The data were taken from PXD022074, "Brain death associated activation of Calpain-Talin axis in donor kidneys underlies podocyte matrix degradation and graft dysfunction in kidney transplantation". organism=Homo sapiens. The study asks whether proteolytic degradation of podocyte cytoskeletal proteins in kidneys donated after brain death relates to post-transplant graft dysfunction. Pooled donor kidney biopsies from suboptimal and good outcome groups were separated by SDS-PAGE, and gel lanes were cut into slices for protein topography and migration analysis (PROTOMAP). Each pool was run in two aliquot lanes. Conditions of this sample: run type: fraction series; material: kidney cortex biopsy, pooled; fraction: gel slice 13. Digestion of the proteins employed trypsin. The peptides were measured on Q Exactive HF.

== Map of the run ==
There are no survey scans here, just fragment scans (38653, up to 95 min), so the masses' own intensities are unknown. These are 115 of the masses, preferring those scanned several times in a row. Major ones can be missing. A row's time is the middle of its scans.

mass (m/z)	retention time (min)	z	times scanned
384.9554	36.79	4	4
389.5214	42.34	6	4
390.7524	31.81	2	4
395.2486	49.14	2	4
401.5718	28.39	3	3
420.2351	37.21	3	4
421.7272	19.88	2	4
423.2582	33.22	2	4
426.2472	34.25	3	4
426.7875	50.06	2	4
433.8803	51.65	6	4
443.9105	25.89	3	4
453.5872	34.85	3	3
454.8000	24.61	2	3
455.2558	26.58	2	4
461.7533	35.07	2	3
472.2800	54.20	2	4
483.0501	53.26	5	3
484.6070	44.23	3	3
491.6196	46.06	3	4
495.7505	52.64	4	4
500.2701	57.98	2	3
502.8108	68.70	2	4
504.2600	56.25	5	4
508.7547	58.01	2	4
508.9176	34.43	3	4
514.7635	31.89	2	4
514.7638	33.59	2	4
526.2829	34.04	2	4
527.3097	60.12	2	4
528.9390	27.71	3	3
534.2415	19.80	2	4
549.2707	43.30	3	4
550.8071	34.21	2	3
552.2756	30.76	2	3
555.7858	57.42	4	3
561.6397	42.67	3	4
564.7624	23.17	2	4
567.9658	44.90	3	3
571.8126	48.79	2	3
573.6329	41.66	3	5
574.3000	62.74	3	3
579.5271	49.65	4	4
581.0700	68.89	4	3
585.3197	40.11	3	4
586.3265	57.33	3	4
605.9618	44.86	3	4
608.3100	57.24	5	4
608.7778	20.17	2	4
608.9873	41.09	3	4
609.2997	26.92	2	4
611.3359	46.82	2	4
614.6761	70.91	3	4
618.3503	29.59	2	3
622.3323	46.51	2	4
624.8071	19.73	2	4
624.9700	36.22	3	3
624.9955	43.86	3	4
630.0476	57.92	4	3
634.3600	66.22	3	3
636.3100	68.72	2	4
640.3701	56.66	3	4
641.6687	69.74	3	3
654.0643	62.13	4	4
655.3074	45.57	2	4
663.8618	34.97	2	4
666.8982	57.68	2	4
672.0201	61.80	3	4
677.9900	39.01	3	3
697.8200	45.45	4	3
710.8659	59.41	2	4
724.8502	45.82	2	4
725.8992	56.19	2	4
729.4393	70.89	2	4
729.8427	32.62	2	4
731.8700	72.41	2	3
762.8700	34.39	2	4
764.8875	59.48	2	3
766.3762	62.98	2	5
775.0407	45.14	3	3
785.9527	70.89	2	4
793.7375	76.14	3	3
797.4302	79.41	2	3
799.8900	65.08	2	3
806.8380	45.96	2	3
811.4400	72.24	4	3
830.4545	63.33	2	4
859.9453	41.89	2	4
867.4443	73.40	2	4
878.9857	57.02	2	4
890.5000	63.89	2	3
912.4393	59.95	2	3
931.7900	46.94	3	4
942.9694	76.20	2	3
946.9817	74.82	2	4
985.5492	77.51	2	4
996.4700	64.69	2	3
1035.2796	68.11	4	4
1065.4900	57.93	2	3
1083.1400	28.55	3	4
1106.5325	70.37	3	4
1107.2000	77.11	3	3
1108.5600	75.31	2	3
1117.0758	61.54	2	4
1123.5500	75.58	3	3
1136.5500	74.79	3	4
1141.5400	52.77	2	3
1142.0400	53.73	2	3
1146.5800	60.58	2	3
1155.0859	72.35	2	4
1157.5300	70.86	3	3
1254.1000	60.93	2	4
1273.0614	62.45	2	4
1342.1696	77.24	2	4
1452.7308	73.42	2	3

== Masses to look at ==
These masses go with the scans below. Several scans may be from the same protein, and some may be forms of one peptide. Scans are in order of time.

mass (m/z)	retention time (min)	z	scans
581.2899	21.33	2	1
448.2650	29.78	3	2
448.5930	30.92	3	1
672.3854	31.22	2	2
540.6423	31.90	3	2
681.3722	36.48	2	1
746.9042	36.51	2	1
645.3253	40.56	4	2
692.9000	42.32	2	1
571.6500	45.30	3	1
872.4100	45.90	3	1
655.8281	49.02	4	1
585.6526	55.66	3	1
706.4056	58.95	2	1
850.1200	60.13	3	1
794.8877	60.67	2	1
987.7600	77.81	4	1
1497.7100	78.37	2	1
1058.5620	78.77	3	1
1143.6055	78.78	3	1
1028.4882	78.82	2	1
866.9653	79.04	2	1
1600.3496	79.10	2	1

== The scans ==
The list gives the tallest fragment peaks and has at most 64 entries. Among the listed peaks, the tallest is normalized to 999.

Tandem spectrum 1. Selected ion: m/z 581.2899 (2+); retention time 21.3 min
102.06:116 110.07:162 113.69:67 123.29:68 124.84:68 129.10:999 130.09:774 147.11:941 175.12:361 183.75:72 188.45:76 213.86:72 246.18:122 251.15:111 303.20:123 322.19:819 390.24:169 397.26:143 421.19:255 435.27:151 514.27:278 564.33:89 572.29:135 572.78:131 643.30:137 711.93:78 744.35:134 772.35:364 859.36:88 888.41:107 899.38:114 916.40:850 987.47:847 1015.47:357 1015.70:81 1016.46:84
Peptide candidates: {"REVEEESGVK": "very high, 99%"}
From: NAD-capped RNA hydrolase NUDT12 (NUDT12, Q9BQG2)
Fragment assignments: 102.06 E immonium | 129.10 y1-H2O | 130.09 y1-NH3 | 147.11 y1 | 246.18 y2 | 303.20 y3 | 390.24 y4 | 421.19 b7-H2O(2+) | 514.27 b4 | 572.29 precursor-H2O(2+) | 572.78 precursor-NH3(2+) | 643.30 b5 | 744.35 a6 | 772.35 b6 | 859.36 b7 | 899.38 b8-NH3 | 916.40 b8 | 987.47 y9-H2O | 1015.47 b9

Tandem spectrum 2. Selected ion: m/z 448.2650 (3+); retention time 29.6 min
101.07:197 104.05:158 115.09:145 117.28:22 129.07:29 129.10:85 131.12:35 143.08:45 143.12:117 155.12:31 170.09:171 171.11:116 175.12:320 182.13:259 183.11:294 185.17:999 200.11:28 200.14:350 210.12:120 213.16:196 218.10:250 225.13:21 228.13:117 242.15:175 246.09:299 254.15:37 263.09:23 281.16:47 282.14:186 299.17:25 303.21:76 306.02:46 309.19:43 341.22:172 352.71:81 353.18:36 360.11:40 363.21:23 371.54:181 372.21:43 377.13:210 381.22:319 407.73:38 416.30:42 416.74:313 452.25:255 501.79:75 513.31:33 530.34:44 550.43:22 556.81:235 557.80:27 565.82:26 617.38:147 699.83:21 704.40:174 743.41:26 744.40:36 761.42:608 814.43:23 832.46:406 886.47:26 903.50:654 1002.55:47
Peptide candidates: {"VIQVAAGSSNLKR": "very high, 99%"}
From: Aldehyde dehydrogenase, mitochondrial (ALDH2, P05091)
Fragment assignments: 101.07 Q immonium | 115.09 int(AA-CO) | 129.07 int(AG) | 143.08 int(AA) | 143.12 int(VA-CO) | 171.11 int(VA) | 175.12 y1 | 185.17 a2 | 200.11 int(AAG) | 200.14 y3-NH3(2+) | 213.16 b2 | 228.13 int(QV) | 242.15 int(IQ) | 299.17 int(QVA) | 303.21 y2 | 309.19 y5(2+) | 341.22 b3 | 352.71 y6(2+) | 372.21 y7-H2O(2+) | 381.22 y7(2+) | 407.73 y8-H2O(2+) | 416.30 y3 | 416.74 y8(2+) | 452.25 y9(2+) | 501.79 y10(2+) | 513.31 y4-NH3 | 530.34 y4 | 556.81 y11-H2O(2+) | 565.82 y11(2+) | 617.38 y5 | 704.40 y6 | 743.41 y7-H2O | 744.40 y7-NH3 | 761.42 y7 | 832.46 y8 | 886.47 y9-NH3 | 903.50 y9

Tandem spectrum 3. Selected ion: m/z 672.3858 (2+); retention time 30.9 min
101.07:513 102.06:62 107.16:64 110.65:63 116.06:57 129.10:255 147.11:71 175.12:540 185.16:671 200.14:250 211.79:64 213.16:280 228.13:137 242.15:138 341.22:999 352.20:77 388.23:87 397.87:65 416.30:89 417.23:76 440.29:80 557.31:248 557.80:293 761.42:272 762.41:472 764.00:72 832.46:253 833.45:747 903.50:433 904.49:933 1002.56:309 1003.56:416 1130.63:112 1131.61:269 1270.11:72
Against scan 2, this peptide measures about 0.98 Da heavier. Shared peaks include scan 2's b2, b3, y1 and y3. Shifted by that mass, divided by the ion's charge: scan 2's y7 to 762.41, y8 to 833.45, y8(2+) to 417.23, y9 to 904.49.
Peptide candidates: {"VIQVAAGSSN(+0.98)LKR": "high, 95%"}
From: Aldehyde dehydrogenase, mitochondrial (ALDH2, P05091)
Fragment assignments: 101.07 Q immonium | 175.12 y1 | 185.16 a2 | 200.14 int(QV-CO) | 213.16 b2 | 228.13 int(QV) | 242.15 int(IQ) | 341.22 b3 | 416.30 y3 | 417.23 y8(2+) | 440.29 b4 | 557.31 y11-H2O(2+) | 557.80 y11-NH3(2+) | 762.41 y7 | 833.45 y8 | 904.49 y9 | 1003.56 y10 | 1131.61 y11

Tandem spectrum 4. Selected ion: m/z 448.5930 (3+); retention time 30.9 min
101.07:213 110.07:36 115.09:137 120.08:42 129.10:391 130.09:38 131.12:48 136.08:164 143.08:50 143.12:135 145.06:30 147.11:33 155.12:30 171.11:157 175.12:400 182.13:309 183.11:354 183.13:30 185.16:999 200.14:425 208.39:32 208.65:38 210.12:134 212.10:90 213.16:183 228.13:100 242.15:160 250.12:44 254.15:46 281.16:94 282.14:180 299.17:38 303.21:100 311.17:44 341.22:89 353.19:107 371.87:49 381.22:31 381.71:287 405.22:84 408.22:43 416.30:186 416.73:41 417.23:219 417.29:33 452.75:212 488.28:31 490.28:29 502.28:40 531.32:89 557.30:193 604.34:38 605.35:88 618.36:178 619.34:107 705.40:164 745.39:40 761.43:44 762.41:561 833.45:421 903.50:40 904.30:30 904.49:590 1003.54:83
Same neutral mass as scan 3, in a different charge state and at about the same time. Recurring here: that scan's b3, y1, y3, y7, y8, y8(2+), y9 and y10.
Peptide candidates: {"VIQVAAGSSN(+0.98)LKR": "very high, 99%"}
From: Aldehyde dehydrogenase, mitochondrial (ALDH2, P05091)
Fragment assignments: 101.07 Q immonium | 115.09 int(AA-CO) | 143.08 int(AA) | 143.12 int(VA-CO) | 145.06 int(GS) | 171.11 int(VA) | 175.12 y1 | 185.16 a2 | 200.14 y3-NH3(2+) | 208.65 y3(2+) | 213.16 b2 | 228.13 int(QV) | 242.15 int(IQ) | 299.17 int(QVA) | 303.21 y2 | 341.22 b3 | 353.19 y6(2+) | 381.71 y7(2+) | 408.22 y8-H2O(2+) | 416.30 y3 | 417.23 y8(2+) | 452.75 y9(2+) | 502.28 y10(2+) | 531.32 y4 | 557.30 y11-H2O(2+) | 618.36 y5 | 705.40 y6 | 745.39 y7-NH3 | 762.41 y7 | 833.45 y8 | 904.49 y9 | 1003.54 y10

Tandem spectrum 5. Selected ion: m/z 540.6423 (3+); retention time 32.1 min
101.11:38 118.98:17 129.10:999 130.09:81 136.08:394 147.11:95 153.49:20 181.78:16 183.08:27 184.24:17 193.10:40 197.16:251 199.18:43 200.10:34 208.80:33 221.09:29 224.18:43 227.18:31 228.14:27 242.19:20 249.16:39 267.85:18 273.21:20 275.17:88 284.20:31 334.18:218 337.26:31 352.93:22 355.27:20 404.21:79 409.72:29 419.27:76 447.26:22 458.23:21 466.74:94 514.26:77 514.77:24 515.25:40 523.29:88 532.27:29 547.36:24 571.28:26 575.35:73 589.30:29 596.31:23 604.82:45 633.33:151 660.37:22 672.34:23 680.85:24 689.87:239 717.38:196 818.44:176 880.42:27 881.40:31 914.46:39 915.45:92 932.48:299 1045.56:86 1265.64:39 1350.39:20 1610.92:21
Peptide candidates: {"KILGYINTGKQEGAK": "very high, 99%"}
From: Aldehyde dehydrogenase, mitochondrial (ALDH2, P05091)
Fragment assignments: 101.11 a1 | 129.10 y1-H2O | 130.09 y1-NH3 | 136.08 Y immonium | 147.11 y1 | 193.10 int(GY-CO) | 199.18 int(IL-CO) | 221.09 int(GY) | 224.18 b2-H2O | 227.18 int(IL) | 228.14 int(IN) | 242.19 b2 | 275.17 y3 | 284.20 int(ILG) | 334.18 int(LGY) | 337.26 b3-H2O | 355.27 b3 | 404.21 y4 | 409.72 y8(2+) | 447.26 int(ILGY) | 458.23 y9-NH3(2+) | 466.74 y9(2+) | 514.26 y5-H2O | 514.77 y10-NH3(2+) | 515.25 y5-NH3 | 523.29 y10(2+) | 532.27 y5 | 547.36 a5 | 575.35 b5 | 596.31 y11-NH3(2+) | 604.82 y11(2+) | 633.33 y12(2+) | 660.37 y6 | 680.85 y13-H2O(2+) | 689.87 y13(2+) | 717.38 y7 | 818.44 y8 | 914.46 y9-H2O | 915.45 y9-NH3 | 932.48 y9 | 1045.56 y10 | 1265.64 y12

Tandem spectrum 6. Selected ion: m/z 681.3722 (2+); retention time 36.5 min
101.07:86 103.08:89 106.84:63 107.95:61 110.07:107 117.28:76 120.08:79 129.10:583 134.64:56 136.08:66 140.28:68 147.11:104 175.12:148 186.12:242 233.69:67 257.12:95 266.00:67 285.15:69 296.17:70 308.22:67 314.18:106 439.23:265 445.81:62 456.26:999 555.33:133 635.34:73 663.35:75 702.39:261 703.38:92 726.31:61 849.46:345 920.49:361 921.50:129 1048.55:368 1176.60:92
Peptide candidates: {"GKQQAFFVPPSR": "very high, 99%"}
From: NAD-capped RNA hydrolase NUDT12 (NUDT12, Q9BQG2)
Fragment assignments: 101.07 Q immonium | 120.08 F immonium | 175.12 y1 | 186.12 b2 | 257.12 int(QQ) | 296.17 b3-H2O | 314.18 b3 | 439.23 y4-NH3 | 456.26 y4 | 555.33 y5 | 702.39 y6 | 849.46 y7 | 920.49 y8 | 1048.55 y9 | 1176.60 y10

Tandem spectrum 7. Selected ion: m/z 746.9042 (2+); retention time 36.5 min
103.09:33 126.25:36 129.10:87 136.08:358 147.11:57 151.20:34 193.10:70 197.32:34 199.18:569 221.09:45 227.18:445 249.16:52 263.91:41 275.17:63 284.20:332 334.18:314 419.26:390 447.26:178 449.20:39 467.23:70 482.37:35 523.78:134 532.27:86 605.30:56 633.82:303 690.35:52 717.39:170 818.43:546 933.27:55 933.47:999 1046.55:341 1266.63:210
Compared with scan 5, the neutral mass is about 127.11 Da lighter. Recurring here: scan 5's y1, y3, y5, y7 and y8.
Peptide candidates: {"ILGYIN(+0.98)TGKQEGAK": "very high, 99%"}
From: Aldehyde dehydrogenase, mitochondrial (ALDH2, P05091)
Fragment assignments: 129.10 y1-H2O | 136.08 Y immonium | 147.11 y1 | 193.10 int(GY-CO) | 199.18 a2 | 221.09 int(GY) | 227.18 b2 | 275.17 y3 | 284.20 b3 | 334.18 int(LGY) | 419.26 a4 | 447.26 b4 | 449.20 int(GYIN(+0.98)) | 467.23 y9(2+) | 523.78 y10(2+) | 532.27 y5 | 633.82 y12(2+) | 690.35 y13(2+) | 717.39 y7 | 818.43 y8 | 933.47 y9 | 1046.55 y10 | 1266.63 y12

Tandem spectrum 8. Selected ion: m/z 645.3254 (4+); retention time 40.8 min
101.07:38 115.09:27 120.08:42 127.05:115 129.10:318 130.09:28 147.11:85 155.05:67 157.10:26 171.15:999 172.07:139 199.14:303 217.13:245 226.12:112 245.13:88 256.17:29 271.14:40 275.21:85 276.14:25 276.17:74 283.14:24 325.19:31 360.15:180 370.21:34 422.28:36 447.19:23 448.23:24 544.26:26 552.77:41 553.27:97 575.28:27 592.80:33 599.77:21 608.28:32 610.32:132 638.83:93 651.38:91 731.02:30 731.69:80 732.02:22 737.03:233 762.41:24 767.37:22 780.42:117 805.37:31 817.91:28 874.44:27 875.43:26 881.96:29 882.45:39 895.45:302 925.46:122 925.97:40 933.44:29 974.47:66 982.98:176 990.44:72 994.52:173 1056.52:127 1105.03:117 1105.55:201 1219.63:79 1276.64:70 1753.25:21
Peptide candidates: {"VVGNPFDSKTEQGPQVDETQFKK": "very high, 99%"}
From: Aldehyde dehydrogenase, mitochondrial (ALDH2, P05091)
Fragment assignments: 101.07 Q immonium | 120.08 F immonium | 129.10 y1-H2O | 130.09 y1-NH3 | 147.11 y1 | 157.10 int(VG) | 171.15 a2 | 172.07 int(GN) | 199.14 b2 | 217.13 int(PF-CO) | 226.12 int(PQ) | 245.13 int(PF) | 256.17 b3 | 271.14 int(VGN) | 275.21 y2 | 276.17 int(FK) | 325.19 int(PQV) | 360.15 int(PFD) | 370.21 b4 | 422.28 y3 | 447.19 int(PFDS) | 448.23 y7(2+) | 553.27 y9-NH3(2+) | 575.28 int(PFDSK) | 610.32 y10(2+) | 638.83 y11(2+) | 651.38 y5 | 737.03 y19(3+) | 762.41 y6-H2O | 767.37 y13(2+) | 780.42 y6 | 817.91 y14(2+) | 881.96 y15(2+) | 895.45 y7 | 925.46 y16(2+) | 974.47 y17-NH3(2+) | 982.98 y17(2+) | 994.52 y8 | 1056.52 y18(2+) | 1105.03 y19(2+) | 1105.55 y9-NH3 | 1219.63 y10 | 1276.64 y11

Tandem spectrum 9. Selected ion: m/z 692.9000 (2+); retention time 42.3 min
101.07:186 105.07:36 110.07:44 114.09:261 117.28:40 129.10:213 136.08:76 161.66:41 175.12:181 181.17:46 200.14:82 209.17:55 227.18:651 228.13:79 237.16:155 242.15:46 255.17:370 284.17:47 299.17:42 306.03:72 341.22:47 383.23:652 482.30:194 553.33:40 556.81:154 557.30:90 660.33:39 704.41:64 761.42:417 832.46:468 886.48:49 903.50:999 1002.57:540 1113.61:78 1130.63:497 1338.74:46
Compared with scan 2, this peptide measures about 42.01 Da heavier. Recurring here: scan 2's y1, y6, y7, y8 and y9. Shifted by that mass: scan 2's b2 to 255.17, b3 to 383.23.
Peptide candidates: {"(+42.01)-VIQVAAGSSNLKR": "high, 85%"}
From: Aldehyde dehydrogenase, mitochondrial (ALDH2, P05091)
Fragment assignments: 101.07 Q immonium | 114.09 a1 | 175.12 y1 | 200.14 int(QV-CO) | 227.18 a2 | 228.13 int(QV) | 237.16 b2-H2O | 242.15 int(IQ) | 255.17 b2 | 299.17 int(QVA) | 341.22 int(IQV) | 383.23 b3 | 482.30 b4 | 553.33 b5 | 556.81 y11-H2O(2+) | 557.30 y11-NH3(2+) | 704.41 y6 | 761.42 y7 | 832.46 y8 | 886.48 y9-NH3 | 903.50 y9 | 1002.57 y10 | 1113.61 y11-NH3 | 1130.63 y11

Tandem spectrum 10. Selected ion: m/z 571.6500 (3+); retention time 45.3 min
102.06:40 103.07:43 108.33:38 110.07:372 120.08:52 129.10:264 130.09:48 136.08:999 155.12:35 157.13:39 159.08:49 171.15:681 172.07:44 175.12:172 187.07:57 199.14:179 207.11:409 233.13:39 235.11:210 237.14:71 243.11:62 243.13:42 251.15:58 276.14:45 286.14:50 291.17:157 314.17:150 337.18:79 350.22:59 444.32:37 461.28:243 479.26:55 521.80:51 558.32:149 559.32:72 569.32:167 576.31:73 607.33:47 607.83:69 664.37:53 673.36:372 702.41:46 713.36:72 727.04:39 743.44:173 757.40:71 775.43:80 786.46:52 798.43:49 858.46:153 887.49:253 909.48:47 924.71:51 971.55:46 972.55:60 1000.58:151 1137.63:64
Peptide candidates: {"YAEIVHLTLPDGTKR": "very high, 99%"}
From: V-type proton ATPase subunit B, brain isoform (ATP6V1B2, P21281)
Fragment assignments: 102.06 E immonium | 110.07 H immonium | 136.08 Y immonium | 159.08 int(GT) | 175.12 y1 | 207.11 a2 | 235.11 b2 | 237.14 int(VH) | 243.13 int(EI) | 251.15 int(HL) | 314.17 int(AEI) | 337.18 y6(2+) | 350.22 int(IVH) | 461.28 y4 | 569.32 b10(2+) | 576.31 b5 | 673.36 y6 | 713.36 b6 | 775.43 y14(2+) | 786.46 y7 | 887.49 y8 | 909.48 b8-H2O | 1000.58 y9 | 1137.63 b10

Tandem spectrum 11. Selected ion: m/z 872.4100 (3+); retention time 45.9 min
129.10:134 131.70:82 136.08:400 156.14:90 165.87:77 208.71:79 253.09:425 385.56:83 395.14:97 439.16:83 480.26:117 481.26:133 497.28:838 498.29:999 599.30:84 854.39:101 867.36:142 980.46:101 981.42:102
Peptide candidates: {"DHADVSNQLYAC(+57.02)YAIGKDVQAM(+15.99)K with an M+2 precursor": "low, 60%"}
From: V-type proton ATPase subunit B, brain isoform (ATP6V1B2, P21281), if the peptide is right
Fragment assignments: 129.10 y1-H2O | 136.08 Y immonium | 253.09 b2 | 395.14 int(YAC(+57.02)) | 439.16 b4 | 867.36 b8 | 980.46 b9

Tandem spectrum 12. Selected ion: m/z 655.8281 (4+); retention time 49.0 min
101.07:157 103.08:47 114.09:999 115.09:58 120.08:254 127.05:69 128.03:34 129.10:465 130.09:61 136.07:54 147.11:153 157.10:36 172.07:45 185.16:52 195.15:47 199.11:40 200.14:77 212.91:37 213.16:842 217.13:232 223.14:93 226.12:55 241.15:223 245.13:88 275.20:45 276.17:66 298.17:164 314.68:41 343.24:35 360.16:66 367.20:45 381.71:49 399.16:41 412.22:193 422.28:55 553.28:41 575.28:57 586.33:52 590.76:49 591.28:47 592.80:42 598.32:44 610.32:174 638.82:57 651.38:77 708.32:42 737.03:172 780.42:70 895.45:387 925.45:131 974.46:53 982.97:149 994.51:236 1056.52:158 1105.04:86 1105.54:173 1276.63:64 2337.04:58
Relative to scan 8, the neutral mass is about 42.01 Da heavier. The peaks in common include that scan's y10(2+), y11, y11(2+), y16(2+), y17(2+), y18(2+), y19(2+) and y19(3+). Moved by the same mass: scan 8's b2 to 241.15, b3 to 298.17, b4 to 412.22.
Peptide candidates: {"(+42.01)-VVGNPFDSKTEQGPQVDETQFKK": "high, 85%"}
From: Aldehyde dehydrogenase, mitochondrial (ALDH2, P05091)
Fragment assignments: 101.07 Q immonium | 114.09 a1 | 120.08 F immonium | 129.10 y1-H2O | 130.09 y1-NH3 | 147.11 y1 | 157.10 int(VG) | 172.07 int(GN) | 213.16 a2 | 223.14 b2-H2O | 226.12 int(PQ) | 241.15 b2 | 275.20 y2 | 298.17 b3 | 360.16 int(PFD) | 381.71 y6-H2O(2+) | 412.22 b4 | 422.28 y3 | 553.28 y9-NH3(2+) | 575.28 int(PFDSK) | 610.32 y10(2+) | 638.82 y11(2+) | 651.38 y5 | 737.03 y19(3+) | 780.42 y6 | 895.45 y7 | 925.45 y16(2+) | 974.46 y17-NH3(2+) | 982.97 y17(2+) | 994.51 y8 | 1056.52 y18(2+) | 1105.04 y19(2+) | 1105.54 y9-NH3 | 1276.63 y11

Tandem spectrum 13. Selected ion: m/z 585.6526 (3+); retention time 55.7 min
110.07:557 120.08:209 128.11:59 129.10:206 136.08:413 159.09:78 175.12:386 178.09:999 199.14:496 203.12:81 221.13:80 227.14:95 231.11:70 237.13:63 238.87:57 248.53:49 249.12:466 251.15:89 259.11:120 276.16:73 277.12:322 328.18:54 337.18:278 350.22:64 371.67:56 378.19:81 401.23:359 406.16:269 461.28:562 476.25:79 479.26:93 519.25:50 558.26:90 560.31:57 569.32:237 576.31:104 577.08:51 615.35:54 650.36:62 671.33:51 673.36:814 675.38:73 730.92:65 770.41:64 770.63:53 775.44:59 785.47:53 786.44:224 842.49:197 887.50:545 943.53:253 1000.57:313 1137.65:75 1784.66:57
Relative to scan 10, the neutral mass is about 42.01 Da heavier. The peaks in common include scan 10's y1, y4, y6, y6(2+), y7, y8, y9 and y14(2+). Shifted by that mass: that scan's b2 to 277.12.
Peptide candidates: {"(+42.01)-YAEIVHLTLPDGTKR": "high, 90%"}
From: V-type proton ATPase subunit B, brain isoform (ATP6V1B2, P21281)
Fragment assignments: 110.07 H immonium | 136.08 Y immonium | 175.12 y1 | 178.09 a1 | 237.13 int(VH) | 249.12 a2 | 251.15 int(HL) | 259.11 b2-H2O | 277.12 b2 | 328.18 y6-H2O(2+) | 337.18 y6(2+) | 350.22 int(IVH) | 378.19 b6(2+) | 406.16 b3 | 461.28 y4 | 476.25 b8-H2O(2+) | 519.25 b4 | 569.32 y10(2+) | 576.31 y5 | 673.36 y6 | 730.92 y13-H2O(2+) | 775.44 y14(2+) | 786.44 y7 | 887.50 y8 | 1000.57 y9

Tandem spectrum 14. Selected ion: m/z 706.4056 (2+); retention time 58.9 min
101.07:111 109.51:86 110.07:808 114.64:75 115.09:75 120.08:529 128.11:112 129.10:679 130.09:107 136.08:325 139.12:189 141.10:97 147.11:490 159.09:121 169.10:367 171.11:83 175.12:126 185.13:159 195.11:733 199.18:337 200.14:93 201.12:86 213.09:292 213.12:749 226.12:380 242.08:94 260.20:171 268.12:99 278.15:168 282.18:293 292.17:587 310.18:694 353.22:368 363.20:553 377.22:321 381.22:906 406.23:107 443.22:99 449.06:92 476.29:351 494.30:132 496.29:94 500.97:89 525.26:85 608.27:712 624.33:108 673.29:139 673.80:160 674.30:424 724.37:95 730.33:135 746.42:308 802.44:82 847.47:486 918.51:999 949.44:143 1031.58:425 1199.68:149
Peptide candidates: {"(+42.01)-LGPALATGNVVVMK": "high, 90%"}
From: Aldehyde dehydrogenase, mitochondrial (ALDH2, P05091)
Fragment assignments: 128.11 a1 | 129.10 y1-H2O | 130.09 y1-NH3 | 141.10 int(PA-CO) | 147.11 y1 | 169.10 int(PA) | 185.13 a2 | 195.11 b2-H2O | 213.12 b2 | 226.12 int(GPA) | 278.15 y2 | 282.18 a3 | 292.17 b3-H2O | 310.18 b3 | 353.22 a4 | 363.20 b4-H2O | 377.22 y3 | 381.22 b4 | 476.29 y4 | 494.30 b5 | 746.42 y7 | 847.47 y8 | 918.51 y9 | 1031.58 y10 | 1199.68 y12

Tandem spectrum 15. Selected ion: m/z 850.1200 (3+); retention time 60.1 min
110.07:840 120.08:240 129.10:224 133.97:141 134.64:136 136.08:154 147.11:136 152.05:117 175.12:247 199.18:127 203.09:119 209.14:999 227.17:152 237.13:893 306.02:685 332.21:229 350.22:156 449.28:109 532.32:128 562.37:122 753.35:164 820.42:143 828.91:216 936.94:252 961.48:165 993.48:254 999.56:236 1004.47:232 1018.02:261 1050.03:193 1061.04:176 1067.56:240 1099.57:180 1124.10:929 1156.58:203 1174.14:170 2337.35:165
Peptide candidates: {"HVLVILTDM(+15.99)SSYAEALREVSAAR with an M+1 precursor": "high, 90%"}
From: V-type proton ATPase subunit B, brain isoform (ATP6V1B2, P21281) (or a close relative)
Fragment assignments: 110.07 H immonium | 136.08 Y immonium | 175.12 y1 | 199.18 int(IL-CO) | 209.14 a2 | 227.17 int(IL) | 237.13 b2 | 332.21 b3-H2O | 350.22 b3 | 449.28 b4 | 562.37 b5 | 828.91 y15(2+) | 936.94 y17(2+) | 961.48 y18-CH4SO(2+) | 993.48 y18(2+) | 1018.02 y19-CH4SO(2+) | 1050.03 y19(2+) | 1067.56 y20-CH4SO(2+) | 1099.57 y20(2+)

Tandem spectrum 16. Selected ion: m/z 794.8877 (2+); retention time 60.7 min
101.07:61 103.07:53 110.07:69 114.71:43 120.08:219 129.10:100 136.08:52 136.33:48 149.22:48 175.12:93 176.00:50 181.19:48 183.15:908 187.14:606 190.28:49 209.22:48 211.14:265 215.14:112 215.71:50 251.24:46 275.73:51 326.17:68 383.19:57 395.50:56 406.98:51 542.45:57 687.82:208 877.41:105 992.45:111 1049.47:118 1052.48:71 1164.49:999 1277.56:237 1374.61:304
Peptide candidates: {"TIPIDGD(+57.02)FFSYTR": "very low, 30%"}
From: Aldehyde dehydrogenase, mitochondrial (ALDH2, P05091), if the peptide is right
Fragment assignments: 120.08 F immonium | 136.08 Y immonium | 175.12 y1 | 183.15 int(IP-CO) | 187.14 a2 | 211.14 int(IP) | 215.14 b2 | 383.19 int(PIDG) | 687.82 y11(2+) | 992.45 y7 | 1049.47 y8 | 1164.49 y9 | 1277.56 y10 | 1374.61 y11

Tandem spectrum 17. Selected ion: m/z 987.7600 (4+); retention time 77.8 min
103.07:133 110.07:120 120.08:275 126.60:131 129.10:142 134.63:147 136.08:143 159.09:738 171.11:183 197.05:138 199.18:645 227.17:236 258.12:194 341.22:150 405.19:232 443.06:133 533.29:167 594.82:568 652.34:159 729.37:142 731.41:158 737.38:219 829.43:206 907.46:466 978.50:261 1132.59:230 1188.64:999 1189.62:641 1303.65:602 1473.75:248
Peptide candidates: {"LLNYAGEVPREEEDGLVAWFALGIDPIAAEEFKQR with an M+2 precursor": "low, 60%"}
From: NAD-capped RNA hydrolase NUDT12 (NUDT12, Q9BQG2), if the peptide is right
Fragment assignments: 120.08 F immonium | 136.08 Y immonium | 159.09 W immonium | 171.11 int(GL) | 199.18 a2 | 227.17 b2 | 258.12 int(AW) | 341.22 b3 | 405.19 int(AWF) | 594.82 y10(2+) | 652.34 y11(2+) | 737.38 y13(2+) | 907.46 y7 | 978.50 y8 | 1188.64 y10 | 1303.65 y11 | 1473.75 y13

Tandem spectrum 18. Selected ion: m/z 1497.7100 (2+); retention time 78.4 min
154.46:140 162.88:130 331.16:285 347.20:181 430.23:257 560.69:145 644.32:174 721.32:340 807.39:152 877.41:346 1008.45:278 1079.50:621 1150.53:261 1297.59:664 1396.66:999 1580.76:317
Peptide candidates: {"SKDVVDYSEENFAIVFAAMGVNMETAR with an M+1 precursor": "high, 95%"}
From: V-type proton ATPase subunit B, brain isoform (ATP6V1B2, P21281)
Fragment assignments: 331.16 b3 | 347.20 y3 | 430.23 b4 | 644.32 b6 | 721.32 y6 | 807.39 b7 | 877.41 y8 | 1008.45 y9 | 1079.50 y10 | 1150.53 y11 | 1297.59 y12 | 1396.66 y13 | 1580.76 y15

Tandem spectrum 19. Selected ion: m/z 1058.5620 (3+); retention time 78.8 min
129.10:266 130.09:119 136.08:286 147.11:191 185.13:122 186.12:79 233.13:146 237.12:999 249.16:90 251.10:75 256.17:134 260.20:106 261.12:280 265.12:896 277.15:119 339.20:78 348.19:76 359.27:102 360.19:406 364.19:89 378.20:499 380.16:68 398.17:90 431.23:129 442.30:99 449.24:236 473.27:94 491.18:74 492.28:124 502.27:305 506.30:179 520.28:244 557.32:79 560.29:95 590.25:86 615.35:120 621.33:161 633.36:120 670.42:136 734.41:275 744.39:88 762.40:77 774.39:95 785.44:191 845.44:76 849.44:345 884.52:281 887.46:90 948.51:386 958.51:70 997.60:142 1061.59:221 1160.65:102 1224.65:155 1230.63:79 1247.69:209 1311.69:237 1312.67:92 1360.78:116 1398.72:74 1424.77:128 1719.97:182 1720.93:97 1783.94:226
Peptide candidates: {"TYLAALETLDNGKPYVISYLVDLDM(+15.99)VLK": "very high, 99%"}
From: Aldehyde dehydrogenase, mitochondrial (ALDH2, P05091)
Fragment assignments: 129.10 y1-H2O | 130.09 y1-NH3 | 136.08 Y immonium | 147.11 y1 | 185.13 int(LA) | 186.12 int(GK) | 233.13 int(PY-CO) | 237.12 a2 | 249.16 int(YL-CO) | 251.10 int(SY) | 256.17 int(LAA) | 260.20 y2 | 261.12 int(PY) | 265.12 b2 | 277.15 int(YL) | 348.19 int(YLA) | 359.27 y3 | 360.19 b3-H2O | 364.19 int(ISY) | 378.20 b3 | 431.23 b4-H2O | 442.30 y4-CH4SO | 449.24 b4 | 473.27 int(PYVI) | 491.18 int(DLDM(+15.99)) | 492.28 a5 | 502.27 b5-H2O | 506.30 y4 | 520.28 b5 | 557.32 y5-CH4SO | 615.35 b6-H2O | 621.33 y5 | 633.36 b6 | 734.41 y6 | 744.39 b14(2+) | 762.40 b7 | 785.44 y7-CH4SO | 845.44 b8-H2O | 849.44 y7 | 948.51 y8 | 997.60 y9-CH4SO | 1061.59 y9 | 1224.65 y10 | 1247.69 y11-CH4SO | 1311.69 y11 | 1360.78 y12-CH4SO | 1424.77 y12 | 1719.97 y15-CH4SO | 1783.94 y15

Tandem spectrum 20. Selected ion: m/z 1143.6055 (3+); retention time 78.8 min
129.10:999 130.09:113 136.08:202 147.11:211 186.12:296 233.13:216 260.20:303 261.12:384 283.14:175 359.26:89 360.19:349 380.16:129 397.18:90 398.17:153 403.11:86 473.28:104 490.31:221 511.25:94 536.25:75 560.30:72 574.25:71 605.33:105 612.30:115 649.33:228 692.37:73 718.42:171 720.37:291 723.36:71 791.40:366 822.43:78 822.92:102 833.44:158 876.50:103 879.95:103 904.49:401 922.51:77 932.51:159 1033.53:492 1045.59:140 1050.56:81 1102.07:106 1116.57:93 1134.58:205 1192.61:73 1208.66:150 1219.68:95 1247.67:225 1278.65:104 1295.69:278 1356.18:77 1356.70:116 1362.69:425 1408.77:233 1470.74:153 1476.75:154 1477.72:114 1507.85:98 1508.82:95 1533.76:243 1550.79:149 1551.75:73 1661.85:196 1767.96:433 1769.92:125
Against scan 19, this peptide measures about 255.13 Da heavier. The peaks in common include that scan's y1, y2 and y3.
Peptide candidates: {"DRTYLAALETLDNGKPYVISYLVDLDMVLK": "very high, 99%"}
From: Aldehyde dehydrogenase, mitochondrial (ALDH2, P05091)
Fragment assignments: 129.10 y1-H2O | 130.09 y1-NH3 | 136.08 Y immonium | 147.11 y1 | 186.12 int(GK) | 233.13 int(PY-CO) | 260.20 y2 | 261.12 int(PY) | 359.26 y3 | 360.19 int(PYV) | 473.28 y4-NH3 | 490.31 y4 | 536.25 b4 | 605.33 y5 | 649.33 b5 | 692.37 a6 | 718.42 y6 | 720.37 b6 | 791.40 b7 | 822.43 b15-H2O(2+) | 822.92 b15-NH3(2+) | 833.44 y7 | 876.50 a8 | 879.95 b16(2+) | 904.49 b8 | 932.51 y8 | 1033.53 b9 | 1045.59 y9 | 1102.07 b20-H2O(2+) | 1116.57 b10-H2O | 1134.58 b10 | 1192.61 b21(2+) | 1208.66 y10 | 1219.68 a11 | 1247.67 b11 | 1278.65 y11-NH3 | 1295.69 y11 | 1362.69 b12 | 1408.77 y12 | 1507.85 y13 | 1533.76 b14 | 1661.85 b15 | 1767.96 y15

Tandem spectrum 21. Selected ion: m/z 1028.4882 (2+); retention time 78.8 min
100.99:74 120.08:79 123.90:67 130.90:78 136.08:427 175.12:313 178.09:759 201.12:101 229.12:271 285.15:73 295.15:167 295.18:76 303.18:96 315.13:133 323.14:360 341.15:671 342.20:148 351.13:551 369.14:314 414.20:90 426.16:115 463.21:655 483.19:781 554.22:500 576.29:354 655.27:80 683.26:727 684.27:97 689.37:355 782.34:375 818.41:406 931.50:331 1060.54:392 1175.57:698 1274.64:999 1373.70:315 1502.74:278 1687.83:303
Peptide candidates: {"(+42.01)-YYGGAEVVDEIELLC(+57.02)QR": "high, 90%"}
From: Serine hydroxymethyltransferase, mitochondrial (SHMT2, P34897)
Fragment assignments: 136.08 Y immonium | 175.12 y1 | 178.09 a1 | 201.12 int(EV-CO) | 229.12 int(EV) | 303.18 y2 | 315.13 int(GGAE) | 341.15 a2 | 351.13 b2-H2O | 369.14 b2 | 426.16 b3 | 463.21 y3 | 483.19 b4 | 554.22 b5 | 576.29 y4 | 655.27 a6 | 683.26 b6 | 689.37 y5 | 782.34 b7 | 818.41 y6 | 931.50 y7 | 1060.54 y8 | 1175.57 y9 | 1274.64 y10 | 1373.70 y11 | 1502.74 y12 | 1687.83 y15

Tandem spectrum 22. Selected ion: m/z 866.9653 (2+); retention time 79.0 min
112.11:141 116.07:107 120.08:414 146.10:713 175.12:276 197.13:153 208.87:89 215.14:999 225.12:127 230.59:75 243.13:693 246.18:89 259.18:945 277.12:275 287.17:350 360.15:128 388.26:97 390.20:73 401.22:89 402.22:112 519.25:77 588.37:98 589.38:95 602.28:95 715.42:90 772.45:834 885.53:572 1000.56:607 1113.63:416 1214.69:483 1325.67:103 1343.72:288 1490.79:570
Peptide candidates: {"(+42.01)-TVFETLDIGWQLLR": "moderate, 75%"}
From: V-type proton ATPase subunit B, brain isoform (ATP6V1B2, P21281), if the peptide is right
Fragment assignments: 116.07 a1 | 120.08 F immonium | 175.12 y1 | 215.14 a2 | 225.12 b2-H2O | 243.13 b2 | 277.12 int(FE) | 390.20 b3 | 519.25 b4 | 602.28 b5-H2O | 715.42 y5 | 772.45 y6 | 885.53 y7 | 1000.56 y8 | 1113.63 y9 | 1214.69 y10 | 1343.72 y11 | 1490.79 y12

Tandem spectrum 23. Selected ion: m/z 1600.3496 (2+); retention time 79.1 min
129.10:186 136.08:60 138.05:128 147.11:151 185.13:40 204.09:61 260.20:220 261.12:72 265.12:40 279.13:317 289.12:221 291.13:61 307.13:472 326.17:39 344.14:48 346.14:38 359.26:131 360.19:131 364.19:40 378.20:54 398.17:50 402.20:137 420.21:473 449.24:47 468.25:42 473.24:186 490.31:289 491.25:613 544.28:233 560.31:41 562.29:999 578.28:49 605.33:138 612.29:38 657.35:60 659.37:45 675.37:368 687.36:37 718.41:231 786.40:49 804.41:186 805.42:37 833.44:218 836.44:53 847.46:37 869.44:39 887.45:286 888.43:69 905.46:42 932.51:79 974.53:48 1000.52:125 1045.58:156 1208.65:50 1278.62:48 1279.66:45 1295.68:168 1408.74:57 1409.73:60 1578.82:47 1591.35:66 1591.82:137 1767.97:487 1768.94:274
Compared with scan 19, this peptide measures about 26.02 Da heavier. The peaks in common include that scan's y1, y2 and y3.
Peptide candidates: {"(+42.01)-TYLAALETLDNGKPYVISYLVDLDMVLK": "high, 90%"}
From: Aldehyde dehydrogenase, mitochondrial (ALDH2, P05091)
Fragment assignments: 129.10 y1-H2O | 136.08 Y immonium | 147.11 y1 | 185.13 int(LA) | 260.20 y2 | 261.12 int(PY) | 279.13 a2 | 289.12 b2-H2O | 307.13 b2 | 344.14 int(DLD) | 346.14 int(DMV) | 359.26 y3 | 360.19 int(PYV) | 364.19 int(ISY) | 402.20 b3-H2O | 420.21 b3 | 473.24 b4-H2O | 490.31 y4 | 491.25 b4 | 544.28 b5-H2O | 562.29 b5 | 605.33 y5 | 657.35 b6-H2O | 675.37 b6 | 718.41 y6 | 786.40 b7-H2O | 804.41 b7 | 833.44 y7 | 887.45 b8-H2O | 905.46 b8 | 932.51 y8 | 1000.52 b9-H2O | 1045.58 y9 | 1208.65 y10 | 1295.68 y11 | 1591.35 precursor-H2O(2+) | 1591.82 precursor-NH3(2+) | 1767.97 y15

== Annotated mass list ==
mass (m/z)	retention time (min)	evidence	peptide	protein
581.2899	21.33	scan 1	REVEEESGVK	NUDT12
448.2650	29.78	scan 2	VIQVAAGSSNLKR	ALDH2
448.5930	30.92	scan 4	VIQVAAGSSN(+0.98)LKR	ALDH2
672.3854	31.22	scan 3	VIQVAAGSSN(+0.98)LKR	ALDH2
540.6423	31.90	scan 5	KILGYINTGKQEGAK	ALDH2
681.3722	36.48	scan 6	GKQQAFFVPPSR	NUDT12
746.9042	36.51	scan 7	ILGYIN(+0.98)TGKQEGAK	ALDH2
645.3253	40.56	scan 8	VVGNPFDSKTEQGPQVDETQFKK	ALDH2
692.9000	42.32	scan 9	(+42.01)-VIQVAAGSSNLKR	ALDH2
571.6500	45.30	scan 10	YAEIVHLTLPDGTKR	ATP6V1B2
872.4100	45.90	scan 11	DHADVSNQLYAC(+57.02)YAIGKDVQAM(+15.99)K with an M+2 precursor (uncertain)	ATP6V1B2, if the peptide is right
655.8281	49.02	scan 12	(+42.01)-VVGNPFDSKTEQGPQVDETQFKK	ALDH2
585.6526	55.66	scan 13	(+42.01)-YAEIVHLTLPDGTKR	ATP6V1B2
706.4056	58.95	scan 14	(+42.01)-LGPALATGNVVVMK	ALDH2
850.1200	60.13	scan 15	HVLVILTDM(+15.99)SSYAEALREVSAAR with an M+1 precursor	ATP6V1B2 (or a close relative)
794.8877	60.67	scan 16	TIPIDGD(+57.02)FFSYTR (only a guess)	ALDH2, if the peptide is right
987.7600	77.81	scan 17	LLNYAGEVPREEEDGLVAWFALGIDPIAAEEFKQR with an M+2 precursor (uncertain)	NUDT12, if the peptide is right
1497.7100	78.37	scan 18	SKDVVDYSEENFAIVFAAMGVNMETAR with an M+1 precursor	ATP6V1B2
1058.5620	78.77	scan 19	TYLAALETLDNGKPYVISYLVDLDM(+15.99)VLK	ALDH2
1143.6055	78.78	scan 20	DRTYLAALETLDNGKPYVISYLVDLDMVLK	ALDH2
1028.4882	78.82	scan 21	(+42.01)-YYGGAEVVDEIELLC(+57.02)QR	SHMT2
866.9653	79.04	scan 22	(+42.01)-TVFETLDIGWQLLR (uncertain)	ATP6V1B2, if the peptide is right
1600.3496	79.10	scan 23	(+42.01)-TYLAALETLDNGKPYVISYLVDLDMVLK	ALDH2

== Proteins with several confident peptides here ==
- Scans 1 and 6: 2 peptides of NAD-capped RNA hydrolase NUDT12 (NUDT12, Q9BQG2). These scans cover residues 369-378 and 434-445 of its 462 residues. Scan 17 may belong here too.
- Scans 2, 3, 4, 5, 7, 8, 9, 12, 14, 19, 20 and 23: 7 peptides of Aldehyde dehydrogenase, mitochondrial (ALDH2, P05091). These scans cover residues 115-144, 196-209, 269-281 and 347-383 of its 517 residues. Scan 16 may belong here too.
- Scans 10, 13, 15 and 18: 3 peptides of V-type proton ATPase subunit B, brain isoform (ATP6V1B2, P21281). These scans cover residues 68-82, 216-242 and 292-314 of its 511 residues. 1 of the peptides could also come from a close relative. Scans 11 and 22 may belong here too.